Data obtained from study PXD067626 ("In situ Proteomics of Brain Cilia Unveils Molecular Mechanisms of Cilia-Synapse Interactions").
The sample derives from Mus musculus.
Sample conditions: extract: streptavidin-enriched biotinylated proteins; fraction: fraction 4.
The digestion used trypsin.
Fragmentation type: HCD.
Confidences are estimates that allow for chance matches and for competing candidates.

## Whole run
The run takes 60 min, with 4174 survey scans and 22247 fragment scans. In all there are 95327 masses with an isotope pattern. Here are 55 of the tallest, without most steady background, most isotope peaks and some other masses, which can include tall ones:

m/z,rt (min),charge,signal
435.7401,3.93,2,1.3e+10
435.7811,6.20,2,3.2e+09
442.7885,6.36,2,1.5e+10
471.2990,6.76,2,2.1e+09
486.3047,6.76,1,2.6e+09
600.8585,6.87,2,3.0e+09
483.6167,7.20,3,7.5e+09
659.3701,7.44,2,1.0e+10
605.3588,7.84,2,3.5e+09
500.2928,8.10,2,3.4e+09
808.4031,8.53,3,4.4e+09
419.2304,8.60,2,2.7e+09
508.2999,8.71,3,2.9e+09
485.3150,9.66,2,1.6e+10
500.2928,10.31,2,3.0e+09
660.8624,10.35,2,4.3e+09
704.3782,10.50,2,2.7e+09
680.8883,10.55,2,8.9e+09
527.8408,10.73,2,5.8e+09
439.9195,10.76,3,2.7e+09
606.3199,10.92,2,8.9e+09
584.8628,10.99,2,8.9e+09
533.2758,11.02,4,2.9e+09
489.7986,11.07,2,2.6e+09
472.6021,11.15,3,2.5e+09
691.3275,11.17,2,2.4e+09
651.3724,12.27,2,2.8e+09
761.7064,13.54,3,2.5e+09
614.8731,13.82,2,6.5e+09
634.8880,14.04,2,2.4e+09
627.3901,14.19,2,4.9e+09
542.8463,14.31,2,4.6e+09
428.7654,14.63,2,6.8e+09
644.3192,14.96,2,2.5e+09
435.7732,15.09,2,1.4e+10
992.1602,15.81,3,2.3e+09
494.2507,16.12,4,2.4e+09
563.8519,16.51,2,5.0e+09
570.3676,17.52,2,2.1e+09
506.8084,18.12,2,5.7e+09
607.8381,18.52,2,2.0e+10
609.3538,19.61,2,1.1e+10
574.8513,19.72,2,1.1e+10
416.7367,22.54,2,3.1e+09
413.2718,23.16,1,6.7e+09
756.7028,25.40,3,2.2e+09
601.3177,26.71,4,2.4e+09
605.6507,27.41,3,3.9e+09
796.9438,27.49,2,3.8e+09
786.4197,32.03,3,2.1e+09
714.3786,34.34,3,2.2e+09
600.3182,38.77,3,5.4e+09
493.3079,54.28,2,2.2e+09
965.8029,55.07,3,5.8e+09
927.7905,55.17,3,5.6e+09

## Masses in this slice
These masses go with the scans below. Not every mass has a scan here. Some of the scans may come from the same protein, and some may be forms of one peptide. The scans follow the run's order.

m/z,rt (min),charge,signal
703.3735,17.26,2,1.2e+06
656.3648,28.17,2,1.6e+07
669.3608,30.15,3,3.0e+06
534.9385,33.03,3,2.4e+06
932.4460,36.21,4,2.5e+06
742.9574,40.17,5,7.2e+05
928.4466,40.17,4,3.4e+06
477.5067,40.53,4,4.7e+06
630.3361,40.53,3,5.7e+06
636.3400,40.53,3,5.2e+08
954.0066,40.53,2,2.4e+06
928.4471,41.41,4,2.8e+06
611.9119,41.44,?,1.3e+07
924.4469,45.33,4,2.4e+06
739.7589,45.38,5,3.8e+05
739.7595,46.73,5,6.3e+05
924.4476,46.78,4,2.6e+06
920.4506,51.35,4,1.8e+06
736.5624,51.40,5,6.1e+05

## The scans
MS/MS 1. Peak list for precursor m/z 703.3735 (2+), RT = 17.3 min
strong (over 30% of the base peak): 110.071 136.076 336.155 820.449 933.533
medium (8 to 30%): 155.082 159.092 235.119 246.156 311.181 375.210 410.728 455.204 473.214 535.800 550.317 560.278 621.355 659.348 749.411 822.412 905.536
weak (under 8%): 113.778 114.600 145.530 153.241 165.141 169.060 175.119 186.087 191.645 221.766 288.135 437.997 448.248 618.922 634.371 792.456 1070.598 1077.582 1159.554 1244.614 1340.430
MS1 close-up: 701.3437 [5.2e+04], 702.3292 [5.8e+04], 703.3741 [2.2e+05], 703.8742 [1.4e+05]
Best hit: (tmtpro)-SSAAQAIHPGY
Confidence: 0.99
Assigned peaks: 110.071 (Imm-H) | 136.076 (Imm-Y) | 155.082 (int(PG)) | 235.119 (int(HP)) | 336.155 (y3) | 455.204 (y4-H2O) | 473.214 (y4) | 535.800 (b8 2+) | 550.317 (b3) | 621.355 (b4) | 749.411 (b5) | 792.456 (a6) | 820.449 (b6) | 905.536 (a7) | 933.533 (b7) | 1070.598 (b8)

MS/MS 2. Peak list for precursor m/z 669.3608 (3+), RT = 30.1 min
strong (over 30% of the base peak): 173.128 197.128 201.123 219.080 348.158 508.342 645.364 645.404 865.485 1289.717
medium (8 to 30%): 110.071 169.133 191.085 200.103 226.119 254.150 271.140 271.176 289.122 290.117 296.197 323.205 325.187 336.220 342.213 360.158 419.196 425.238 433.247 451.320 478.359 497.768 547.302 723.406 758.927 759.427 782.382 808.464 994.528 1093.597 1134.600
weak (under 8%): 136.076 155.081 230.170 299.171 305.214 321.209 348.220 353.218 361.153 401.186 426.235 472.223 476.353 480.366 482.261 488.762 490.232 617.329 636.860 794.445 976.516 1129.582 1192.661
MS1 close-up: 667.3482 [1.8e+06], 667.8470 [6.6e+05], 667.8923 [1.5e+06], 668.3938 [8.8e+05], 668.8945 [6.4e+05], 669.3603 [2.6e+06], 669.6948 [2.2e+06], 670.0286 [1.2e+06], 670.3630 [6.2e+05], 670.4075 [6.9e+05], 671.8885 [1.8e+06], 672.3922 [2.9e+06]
Best hit: SIM(ox)AAAGVPVVEGYHGK(tmtpro)
Confidence: 0.99
Assigned peaks: 110.071 (Imm-H) | 136.076 (Imm-Y) | 169.133 (int(VP-CO)) | 173.128 (a2) | 191.085 (int(M(ox)A-CO)) | 197.128 (int(VP)) | 200.103 (int(AAG)) | 201.123 (b2) | 219.080 (int(M(ox)A)) | 254.150 (int(GVP)) | 271.140 (int(AAAG)) | 290.117 (int(M(ox)AA)) | 296.197 (int(VPV)) | 299.171 (int(AAGV)) | 305.214 (tag ion) | 323.205 (y3 2+) | 325.187 (int(AGVP)) | 348.158 (b3) | 353.218 (int(GVPV)) | 361.153 (int(M(ox)AAA)) | 401.186 (b4-H2O) | 419.196 (b4) | 425.238 (int(PVVE)) | 426.235 (b5-CH4SO) | 433.247 (y5 2+) | 451.320 (y1) | 472.223 (b5-H2O) | 482.261 (int(PVVEG)) | 488.762 (y6-H2O 2+) | 490.232 (b5) | 497.768 (y6 2+) | 508.342 (y2) | 547.302 (y7 2+) | 645.364 (y9 2+) | 645.404 (y3) | 723.406 (y11 2+) | 758.927 (y12 2+) | 759.427 (y12 2+ iso1) | 794.445 (y13 2+) | 808.464 (y4) | 865.485 (y5) | 976.516 (y6-H2O) | 994.528 (y6) | 1093.597 (y7) | 1192.661 (y8) | 1289.717 (y9)

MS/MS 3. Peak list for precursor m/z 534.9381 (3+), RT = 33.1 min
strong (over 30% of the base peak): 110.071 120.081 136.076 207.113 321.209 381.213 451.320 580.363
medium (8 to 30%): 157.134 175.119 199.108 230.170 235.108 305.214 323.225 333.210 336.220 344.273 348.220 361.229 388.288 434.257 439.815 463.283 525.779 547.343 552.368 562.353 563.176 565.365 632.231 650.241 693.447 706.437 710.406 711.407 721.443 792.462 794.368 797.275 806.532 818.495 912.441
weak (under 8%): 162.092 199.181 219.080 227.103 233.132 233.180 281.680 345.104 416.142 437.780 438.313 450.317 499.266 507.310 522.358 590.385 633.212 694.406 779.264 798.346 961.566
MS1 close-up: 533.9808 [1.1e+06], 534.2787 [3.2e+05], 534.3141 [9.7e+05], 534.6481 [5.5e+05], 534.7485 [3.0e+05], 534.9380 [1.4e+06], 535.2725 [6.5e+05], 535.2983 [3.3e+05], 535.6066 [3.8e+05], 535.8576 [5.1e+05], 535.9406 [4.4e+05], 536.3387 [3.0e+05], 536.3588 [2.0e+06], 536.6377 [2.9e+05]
Best hit: SFNDDAM(ox)LIEK(tmtpro)
Confidence: 0.99
Assigned peaks: 120.081 (Imm-F) | 207.113 (a2) | 235.108 (b2) | 281.680 (y2-H2O 2+) | 305.214 (tag ion) | 345.104 (int(NDD)) | 416.142 (int(NDDA)) | 451.320 (y1) | 562.353 (y2-H2O) | 580.363 (y2) | 632.231 (b6-H2O) | 633.212 (b6-NH3) | 650.241 (b6) | 693.447 (y3) | 779.264 (b7-H2O) | 797.275 (b7) | 806.532 (y4)

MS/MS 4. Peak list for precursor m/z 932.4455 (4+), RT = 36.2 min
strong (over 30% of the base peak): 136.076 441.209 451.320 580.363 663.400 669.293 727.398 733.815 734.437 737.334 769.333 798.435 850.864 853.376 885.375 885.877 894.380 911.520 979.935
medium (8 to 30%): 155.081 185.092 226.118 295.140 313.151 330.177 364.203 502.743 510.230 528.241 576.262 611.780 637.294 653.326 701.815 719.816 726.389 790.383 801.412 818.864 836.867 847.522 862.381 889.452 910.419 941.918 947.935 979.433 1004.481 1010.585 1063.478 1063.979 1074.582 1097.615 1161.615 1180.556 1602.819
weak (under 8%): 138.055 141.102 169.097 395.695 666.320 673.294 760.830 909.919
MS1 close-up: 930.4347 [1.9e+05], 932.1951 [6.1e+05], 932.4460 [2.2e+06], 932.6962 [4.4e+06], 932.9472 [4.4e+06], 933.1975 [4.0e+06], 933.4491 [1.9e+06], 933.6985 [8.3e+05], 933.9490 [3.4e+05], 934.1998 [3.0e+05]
Best hit: (tmtpro)-NSM(diox)HVDMADEAYSIGPAPSQQSYLAM(ox)EK(tmtpro)
Confidence: 0.60
Not ruled out: (tmtpro)-NSMHVDM(diox)ADEAYSIGPAPSQQSYLAM(ox)EK(tmtpro) [0.25]; another sequence or form [0.15]
The doubt is over which residue is modified.
Assigned peaks, taking the likeliest candidate: 136.076 (Imm-Y) | 141.102 (int(PA-CO)) | 155.081 (int(GP)) | 169.097 (int(PA)) | 185.092 (int(PS)) | 226.118 (int(GPA)) | 295.140 (int(PSQ-H2O)) | 313.151 (int(PSQ)) | 364.203 (y3 2+) | 441.209 (int(PSQQ)) | 451.320 (y1) | 528.241 (int(PSQQS)) | 576.262 (b7 2+) | 580.363 (y2) | 611.780 (b8 2+) | 663.400 (y3-CH4SO) | 669.293 (b9 2+) | 727.398 (y3) | 733.815 (b10 2+) | 734.437 (y4-CH4SO) | 769.333 (b11 2+) | 798.435 (y4) | 801.412 (y11 2+) | 847.522 (y5-CH4SO) | 850.864 (b12 2+) | 885.375 (b13-H2O 2+) | 885.877 (b13-H2O 2+ iso1) | 894.380 (b13 2+) | 911.520 (y5) | 941.918 (b14-H2O 2+) | 979.433 (b15 2+) | 979.935 (b15 2+ iso1) | 1010.585 (y6-CH4SO) | 1063.478 (b17 2+) | 1063.979 (b17 2+ iso1) | 1074.582 (y6) | 1097.615 (y7-CH4SO) | 1161.615 (y7)

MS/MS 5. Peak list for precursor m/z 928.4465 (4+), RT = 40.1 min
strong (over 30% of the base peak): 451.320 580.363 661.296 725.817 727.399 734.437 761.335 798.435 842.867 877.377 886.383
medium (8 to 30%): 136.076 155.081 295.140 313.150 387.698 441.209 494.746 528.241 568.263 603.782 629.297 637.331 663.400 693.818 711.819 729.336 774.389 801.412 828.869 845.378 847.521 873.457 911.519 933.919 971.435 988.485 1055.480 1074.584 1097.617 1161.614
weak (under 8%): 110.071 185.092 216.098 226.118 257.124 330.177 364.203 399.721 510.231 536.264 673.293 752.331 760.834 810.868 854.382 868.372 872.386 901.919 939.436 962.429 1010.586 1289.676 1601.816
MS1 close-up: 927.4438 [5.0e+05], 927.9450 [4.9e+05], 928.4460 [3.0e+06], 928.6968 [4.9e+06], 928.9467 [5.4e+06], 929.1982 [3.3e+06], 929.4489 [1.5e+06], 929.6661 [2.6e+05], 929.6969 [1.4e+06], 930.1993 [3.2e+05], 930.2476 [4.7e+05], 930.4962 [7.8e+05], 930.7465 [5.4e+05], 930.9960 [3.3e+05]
Best hit: (tmtpro)-NSMHVDM(ox)ADEAYSIGPAPSQQSYLAM(ox)EK(tmtpro)
Confidence: 0.99
Assigned peaks: 110.071 (Imm-H) | 136.076 (Imm-Y) | 155.081 (int(GP)) | 185.092 (int(PS)) | 216.098 (int(SQ)) | 226.118 (int(GPA)) | 257.124 (int(QQ)) | 295.140 (int(PSQ-H2O)) | 313.150 (int(PSQ)) | 364.203 (y3 2+) | 387.698 (b4 2+) | 399.721 (y4 2+) | 441.209 (int(PSQQ)) | 451.320 (y1) | 494.746 (b6 2+) | 528.241 (int(PSQQS)) | 568.263 (b7 2+) | 580.363 (y2) | 603.782 (b8 2+) | 637.331 (b3) | 661.296 (b9 2+) | 663.400 (y3-CH4SO) | 725.817 (b10 2+) | 727.399 (y3) | 734.437 (y4-CH4SO) | 752.331 (b11-H2O 2+) | 761.335 (b11 2+) | 774.389 (b4) | 798.435 (y4) | 801.412 (y11 2+) | 842.867 (b12 2+) | 847.521 (y5-CH4SO) | 873.457 (b5) | 877.377 (b13-H2O 2+) | 886.383 (b13 2+) | 911.519 (y5) | 933.919 (b14-H2O 2+) | 962.429 (b15-H2O 2+) | 971.435 (b15 2+) | 988.485 (b6) | 1010.586 (y6-CH4SO) | 1055.480 (b17 2+) | 1074.584 (y6) | 1097.617 (y7-CH4SO) | 1161.614 (y7) | 1289.676 (y8) | 1601.816 (y11)

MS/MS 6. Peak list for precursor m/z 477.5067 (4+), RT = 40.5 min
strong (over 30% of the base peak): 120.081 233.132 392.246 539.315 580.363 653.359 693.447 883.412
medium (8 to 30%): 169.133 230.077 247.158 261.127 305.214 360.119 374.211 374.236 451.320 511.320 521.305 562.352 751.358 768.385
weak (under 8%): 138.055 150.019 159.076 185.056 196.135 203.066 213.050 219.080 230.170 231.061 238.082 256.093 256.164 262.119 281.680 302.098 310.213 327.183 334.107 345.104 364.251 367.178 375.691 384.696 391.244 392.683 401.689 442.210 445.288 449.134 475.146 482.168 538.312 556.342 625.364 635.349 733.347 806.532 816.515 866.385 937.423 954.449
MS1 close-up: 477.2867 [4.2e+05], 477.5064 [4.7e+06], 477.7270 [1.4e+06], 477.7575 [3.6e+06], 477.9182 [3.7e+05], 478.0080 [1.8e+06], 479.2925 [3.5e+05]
Against scan 3, the neutral mass is about 304.21 Da heavier. Shared peaks include scan 3's y1, y2, y3 and y4. Shifted by that mass: that scan's b2 to 539.315, b6 to 954.449.
Best hit: (tmtpro)-SFNDDAM(ox)LIEK(tmtpro)
Confidence: 0.99
Assigned peaks: 120.081 (Imm-F) | 203.066 (int(DD-CO)) | 219.080 (int(AM(ox))) | 230.077 (int(ND)) | 231.061 (int(DD)) | 233.132 (int(M(ox)L-CO)) | 261.127 (int(M(ox)L)) | 262.119 (int(FN)) | 281.680 (y2-H2O 2+) | 302.098 (int(DDA)) | 305.214 (tag ion) | 334.107 (int(DAM(ox))) | 345.104 (int(NDD)) | 364.251 (a1) | 374.211 (int(M(ox)LI)) | 392.246 (b1) | 449.134 (int(DDAM(ox))) | 451.320 (y1) | 511.320 (a2) | 521.305 (b2-H2O) | 539.315 (b2) | 562.352 (y2-H2O) | 580.363 (y2) | 625.364 (a3) | 635.349 (b3-H2O) | 653.359 (b3) | 693.447 (y3) | 751.358 (b4-NH3) | 768.385 (b4) | 806.532 (y4) | 866.385 (b5-NH3) | 883.412 (b5) | 937.423 (b6-NH3) | 954.449 (b6)

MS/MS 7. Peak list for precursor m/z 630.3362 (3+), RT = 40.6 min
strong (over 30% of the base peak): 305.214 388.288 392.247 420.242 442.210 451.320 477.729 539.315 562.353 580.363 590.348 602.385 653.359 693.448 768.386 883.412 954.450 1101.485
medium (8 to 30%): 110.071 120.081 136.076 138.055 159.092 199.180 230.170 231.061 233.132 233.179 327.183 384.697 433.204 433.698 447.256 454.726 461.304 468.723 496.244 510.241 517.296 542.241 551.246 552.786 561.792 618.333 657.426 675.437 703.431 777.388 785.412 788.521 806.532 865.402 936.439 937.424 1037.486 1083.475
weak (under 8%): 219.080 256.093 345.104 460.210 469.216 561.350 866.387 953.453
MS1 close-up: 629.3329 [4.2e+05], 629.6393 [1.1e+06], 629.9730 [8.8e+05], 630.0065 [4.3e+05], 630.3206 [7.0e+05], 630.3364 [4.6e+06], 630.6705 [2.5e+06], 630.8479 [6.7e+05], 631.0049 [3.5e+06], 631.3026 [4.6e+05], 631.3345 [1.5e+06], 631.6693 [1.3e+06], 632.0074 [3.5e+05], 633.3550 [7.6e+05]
Best hit: unassigned

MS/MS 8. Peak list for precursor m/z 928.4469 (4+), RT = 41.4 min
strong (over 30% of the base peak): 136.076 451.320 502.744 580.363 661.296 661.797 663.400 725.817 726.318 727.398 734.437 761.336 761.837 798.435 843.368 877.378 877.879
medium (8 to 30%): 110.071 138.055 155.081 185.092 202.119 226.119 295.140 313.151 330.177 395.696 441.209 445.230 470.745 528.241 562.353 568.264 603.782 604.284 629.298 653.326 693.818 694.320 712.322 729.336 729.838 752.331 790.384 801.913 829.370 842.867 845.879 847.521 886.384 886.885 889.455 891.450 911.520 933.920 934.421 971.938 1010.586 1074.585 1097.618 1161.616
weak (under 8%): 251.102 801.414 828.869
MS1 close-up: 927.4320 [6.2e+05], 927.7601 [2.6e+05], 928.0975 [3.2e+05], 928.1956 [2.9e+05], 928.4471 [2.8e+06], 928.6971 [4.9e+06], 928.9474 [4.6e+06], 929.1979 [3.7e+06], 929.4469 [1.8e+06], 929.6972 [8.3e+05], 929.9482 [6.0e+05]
The same precursor as scan 5. A modification may sit on another residue here, which would move the fragments between the two sites. Shared peaks include scan 5's y1, y2, y3, y4, y5, y6, y7 and y11 2+.
Best hit: (tmtpro)-NSM(ox)HVDMADEAYSIGPAPSQQSYLAM(ox)EK(tmtpro)
Confidence: 0.99
Assigned peaks: 110.071 (Imm-H) | 136.076 (Imm-Y) | 155.081 (int(GP)) | 185.092 (int(PS)) | 226.119 (int(GPA)) | 251.102 (int(YS)) | 295.140 (int(PSQ-H2O)) | 313.151 (int(PSQ)) | 395.696 (b4 2+) | 441.209 (int(PSQQ)) | 445.230 (b5 2+) | 451.320 (y1) | 502.744 (b6 2+) | 528.241 (int(PSQQS)) | 562.353 (y2-H2O) | 568.264 (b7 2+) | 580.363 (y2) | 603.782 (b8 2+) | 604.284 (b8 2+ iso1) | 653.326 (b3) | 661.296 (b9 2+) | 661.797 (b9 2+ iso1) | 663.400 (y3-CH4SO) | 725.817 (b10 2+) | 726.318 (b10 2+ iso1) | 727.398 (y3) | 734.437 (y4-CH4SO) | 752.331 (b11-H2O 2+) | 761.336 (b11 2+) | 761.837 (b11 2+ iso1) | 790.384 (b4) | 798.435 (y4) | 801.414 (y11 2+) | 801.913 (y11 2+ iso1) | 842.867 (b12 2+) | 843.368 (b12 2+ iso1) | 847.521 (y5-CH4SO) | 877.378 (b13-H2O 2+) | 877.879 (b13-H2O 2+ iso1) | 886.384 (b13 2+) | 886.885 (b13 2+ iso1) | 889.455 (b5) | 911.520 (y5) | 933.920 (b14-H2O 2+) | 934.421 (b14-NH3 2+) | 1010.586 (y6-CH4SO) | 1074.585 (y6) | 1097.618 (y7-CH4SO) | 1161.616 (y7)

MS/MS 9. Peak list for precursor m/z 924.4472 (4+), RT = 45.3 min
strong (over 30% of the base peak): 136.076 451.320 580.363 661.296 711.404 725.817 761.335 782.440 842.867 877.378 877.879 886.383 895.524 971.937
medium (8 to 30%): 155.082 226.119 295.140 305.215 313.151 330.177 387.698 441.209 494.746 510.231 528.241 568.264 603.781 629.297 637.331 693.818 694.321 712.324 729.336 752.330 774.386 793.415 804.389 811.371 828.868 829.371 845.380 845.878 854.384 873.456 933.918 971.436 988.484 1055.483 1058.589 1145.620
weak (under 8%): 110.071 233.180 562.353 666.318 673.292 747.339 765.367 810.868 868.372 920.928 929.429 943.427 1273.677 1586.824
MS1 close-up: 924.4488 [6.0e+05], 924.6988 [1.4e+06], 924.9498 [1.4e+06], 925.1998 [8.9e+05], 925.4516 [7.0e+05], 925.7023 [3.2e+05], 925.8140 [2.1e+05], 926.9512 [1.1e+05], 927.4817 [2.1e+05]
Relative to scan 5, this peptide measures about 16.00 Da lighter. Shared peaks include scan 5's b10 2+, b11 2+, b12 2+, b13 2+, b15 2+, b17 2+, y1 and y2. Moved by the same mass: that scan's y3 to 711.404, y4 to 782.440, y5 to 895.524, y6 to 1058.589, y7 to 1145.620.
Best hit: (tmtpro)-NSMHVDM(ox)ADEAYSIGPAPSQQSYLAMEK(tmtpro)
Confidence: 0.99
Assigned peaks: 110.071 (Imm-H) | 136.076 (Imm-Y) | 155.082 (int(GP)) | 226.119 (int(GPA)) | 295.140 (int(PSQ-H2O)) | 305.215 (tag ion) | 313.151 (int(PSQ)) | 387.698 (b4 2+) | 441.209 (int(PSQQ)) | 451.320 (y1) | 494.746 (b6 2+) | 528.241 (int(PSQQS)) | 562.353 (y2-H2O) | 568.264 (b7 2+) | 580.363 (y2) | 603.781 (b8 2+) | 637.331 (b3) | 661.296 (b9 2+) | 711.404 (y3) | 725.817 (b10 2+) | 752.330 (b11-H2O 2+) | 761.335 (b11 2+) | 765.367 (y25 4+) | 774.386 (b4) | 782.440 (y4) | 793.415 (y11 2+) | 842.867 (b12 2+) | 873.456 (b5) | 877.378 (b13-H2O 2+) | 877.879 (b13-H2O 2+ iso1) | 886.383 (b13 2+) | 895.524 (y5) | 933.918 (b14-H2O 2+) | 971.436 (b15 2+) | 971.937 (b15 2+ iso1) | 988.484 (b6) | 1055.483 (b17 2+) | 1058.589 (y6) | 1145.620 (y7) | 1273.677 (y8)

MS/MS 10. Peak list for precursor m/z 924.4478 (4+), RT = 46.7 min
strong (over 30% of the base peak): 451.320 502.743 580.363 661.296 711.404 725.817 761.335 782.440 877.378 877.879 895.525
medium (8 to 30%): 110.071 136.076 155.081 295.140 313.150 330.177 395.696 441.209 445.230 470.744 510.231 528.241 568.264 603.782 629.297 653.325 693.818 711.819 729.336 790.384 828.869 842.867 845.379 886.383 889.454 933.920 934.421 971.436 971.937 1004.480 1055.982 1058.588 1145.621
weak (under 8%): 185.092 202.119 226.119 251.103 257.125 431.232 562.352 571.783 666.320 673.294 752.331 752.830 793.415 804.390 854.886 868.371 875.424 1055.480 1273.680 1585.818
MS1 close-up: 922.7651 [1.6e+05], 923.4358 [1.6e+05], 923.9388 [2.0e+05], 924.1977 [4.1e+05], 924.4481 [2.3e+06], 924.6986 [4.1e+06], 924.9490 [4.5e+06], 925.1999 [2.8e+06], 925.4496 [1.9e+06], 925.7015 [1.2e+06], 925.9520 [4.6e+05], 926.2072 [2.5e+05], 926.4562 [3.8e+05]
The same precursor as scan 9. A modification may sit on another residue here, which would move the fragments between the two sites. Shared peaks include scan 9's y2, y3, y4, y5, y6, y7, y8 and y11 2+.
Best hit: (tmtpro)-NSM(ox)HVDMADEAYSIGPAPSQQSYLAMEK(tmtpro)
Confidence: 0.99
Assigned peaks: 110.071 (Imm-H) | 136.076 (Imm-Y) | 155.081 (int(GP)) | 185.092 (int(PS)) | 226.119 (int(GPA)) | 251.103 (int(YS)) | 257.125 (int(QQ)) | 295.140 (int(PSQ-H2O)) | 313.150 (int(PSQ)) | 395.696 (b4 2+) | 441.209 (int(PSQQ)) | 445.230 (b5 2+) | 451.320 (y1) | 502.743 (b6 2+) | 528.241 (int(PSQQS)) | 562.352 (y2-H2O) | 568.264 (b7 2+) | 580.363 (y2) | 603.782 (b8 2+) | 653.325 (b3) | 661.296 (b9 2+) | 711.404 (y3) | 725.817 (b10 2+) | 752.331 (b11-H2O 2+) | 752.830 (b11-H2O 2+ iso1) | 761.335 (b11 2+) | 782.440 (y4) | 790.384 (b4) | 793.415 (y11 2+) | 842.867 (b12 2+) | 877.378 (b13-H2O 2+) | 877.879 (b13-H2O 2+ iso1) | 886.383 (b13 2+) | 889.454 (b5) | 895.525 (y5) | 933.920 (b14-H2O 2+) | 934.421 (b14-H2O 2+ iso1) | 971.436 (b15 2+) | 971.937 (b15 2+ iso1) | 1004.480 (b6) | 1055.480 (b17 2+) | 1055.982 (b17 2+ iso1) | 1058.588 (y6) | 1145.621 (y7) | 1273.680 (y8) | 1585.818 (y11)

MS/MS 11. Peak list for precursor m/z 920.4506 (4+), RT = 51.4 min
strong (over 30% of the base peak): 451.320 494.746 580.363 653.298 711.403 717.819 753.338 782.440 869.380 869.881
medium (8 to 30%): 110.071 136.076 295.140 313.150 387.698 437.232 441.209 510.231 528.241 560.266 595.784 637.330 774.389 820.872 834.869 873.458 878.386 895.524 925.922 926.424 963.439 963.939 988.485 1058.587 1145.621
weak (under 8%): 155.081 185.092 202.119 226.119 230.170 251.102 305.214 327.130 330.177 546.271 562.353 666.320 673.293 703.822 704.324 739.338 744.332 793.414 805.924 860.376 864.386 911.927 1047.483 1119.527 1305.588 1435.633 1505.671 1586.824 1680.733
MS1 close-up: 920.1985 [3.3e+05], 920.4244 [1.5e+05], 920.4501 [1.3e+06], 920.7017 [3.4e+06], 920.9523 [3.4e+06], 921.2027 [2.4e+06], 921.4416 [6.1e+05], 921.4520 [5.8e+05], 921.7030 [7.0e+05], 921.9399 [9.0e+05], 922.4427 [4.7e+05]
Relative to scan 9, the neutral mass is about 15.99 Da lighter. Shared peaks include scan 9's y1, y2, y3, y4, y5, y6, y7 and y11 2+. Moved by the same mass, divided by the ion's charge: scan 9's b7 2+ to 560.266, b8 2+ to 595.784, b9 2+ to 653.298, b10 2+ to 717.819, b11 2+ to 753.338.
Best hit: (tmtpro)-NSMHVDMADEAYSIGPAPSQQSYLAMEK(tmtpro)
Confidence: 0.99
Assigned peaks: 110.071 (Imm-H) | 136.076 (Imm-Y) | 155.081 (int(GP)) | 185.092 (int(PS)) | 226.119 (int(GPA)) | 251.102 (int(YS)) | 295.140 (int(PSQ-H2O)) | 305.214 (tag ion) | 313.150 (int(PSQ)) | 387.698 (b4 2+) | 437.232 (b5 2+) | 441.209 (int(PSQQ)) | 451.320 (y1) | 494.746 (b6 2+) | 528.241 (int(PSQQS)) | 560.266 (b7 2+) | 562.353 (y2-H2O) | 580.363 (y2) | 595.784 (b8 2+) | 637.330 (b3) | 653.298 (b9 2+) | 711.403 (y3) | 717.819 (b10 2+) | 744.332 (b11-H2O 2+) | 753.338 (b11 2+) | 774.389 (b4) | 782.440 (y4) | 793.414 (y11 2+) | 834.869 (b12 2+) | 869.380 (b13-H2O 2+) | 869.881 (b13-H2O 2+ iso1) | 873.458 (b5) | 878.386 (b13 2+) | 895.524 (y5) | 925.922 (b14-H2O 2+) | 926.424 (b14-H2O 2+ iso1) | 963.439 (b15 2+) | 963.939 (b15 2+ iso1) | 988.485 (b6) | 1047.483 (b17 2+) | 1058.587 (y6) | 1119.527 (b7) | 1145.621 (y7) | 1305.588 (b9) | 1505.671 (b11)

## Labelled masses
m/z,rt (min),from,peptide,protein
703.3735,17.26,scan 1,(tmtpro)-SSAAQAIHPGY,Mccc1
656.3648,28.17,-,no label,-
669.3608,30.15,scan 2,SIM(ox)AAAGVPVVEGYHGK(tmtpro),Mccc1
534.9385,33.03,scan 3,SFNDDAM(ox)LIEK(tmtpro),Mccc1
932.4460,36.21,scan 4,(tmtpro)-NSM(diox)HVDMADEAYSIGPAPSQQSYLAM(ox)EK(tmtpro) (site uncertain),Mccc1
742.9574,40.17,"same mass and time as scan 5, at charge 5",(tmtpro)-NSMHVDM(ox)ADEAYSIGPAPSQQSYLAM(ox)EK(tmtpro),Mccc1
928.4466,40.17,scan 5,(tmtpro)-NSMHVDM(ox)ADEAYSIGPAPSQQSYLAM(ox)EK(tmtpro),Mccc1
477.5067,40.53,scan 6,(tmtpro)-SFNDDAM(ox)LIEK(tmtpro),Mccc1
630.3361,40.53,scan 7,no label,-
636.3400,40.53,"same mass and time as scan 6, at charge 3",(tmtpro)-SFNDDAM(ox)LIEK(tmtpro),Mccc1
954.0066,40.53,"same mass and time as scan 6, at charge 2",(tmtpro)-SFNDDAM(ox)LIEK(tmtpro),Mccc1
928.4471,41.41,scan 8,(tmtpro)-NSM(ox)HVDMADEAYSIGPAPSQQSYLAM(ox)EK(tmtpro),Mccc1
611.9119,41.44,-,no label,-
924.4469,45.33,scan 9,(tmtpro)-NSMHVDM(ox)ADEAYSIGPAPSQQSYLAMEK(tmtpro),Mccc1
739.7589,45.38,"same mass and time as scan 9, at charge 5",(tmtpro)-NSMHVDM(ox)ADEAYSIGPAPSQQSYLAMEK(tmtpro),Mccc1
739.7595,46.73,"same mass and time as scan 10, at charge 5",(tmtpro)-NSM(ox)HVDMADEAYSIGPAPSQQSYLAMEK(tmtpro),Mccc1
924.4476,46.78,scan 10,(tmtpro)-NSM(ox)HVDMADEAYSIGPAPSQQSYLAMEK(tmtpro),Mccc1
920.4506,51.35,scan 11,(tmtpro)-NSMHVDMADEAYSIGPAPSQQSYLAMEK(tmtpro),Mccc1
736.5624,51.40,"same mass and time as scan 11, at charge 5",(tmtpro)-NSMHVDMADEAYSIGPAPSQQSYLAMEK(tmtpro),Mccc1

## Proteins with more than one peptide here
- Scans 1, 2, 3, 4, 5, 6, 8, 9, 10 and 11: 4 peptides of Methylcrotonoyl-CoA carboxylase subunit alpha, mitochondrial (Mccc1, Q99MR8). These scans cover residues 81-108, 115-125, 164-180 and 234-244 of its 717 residues.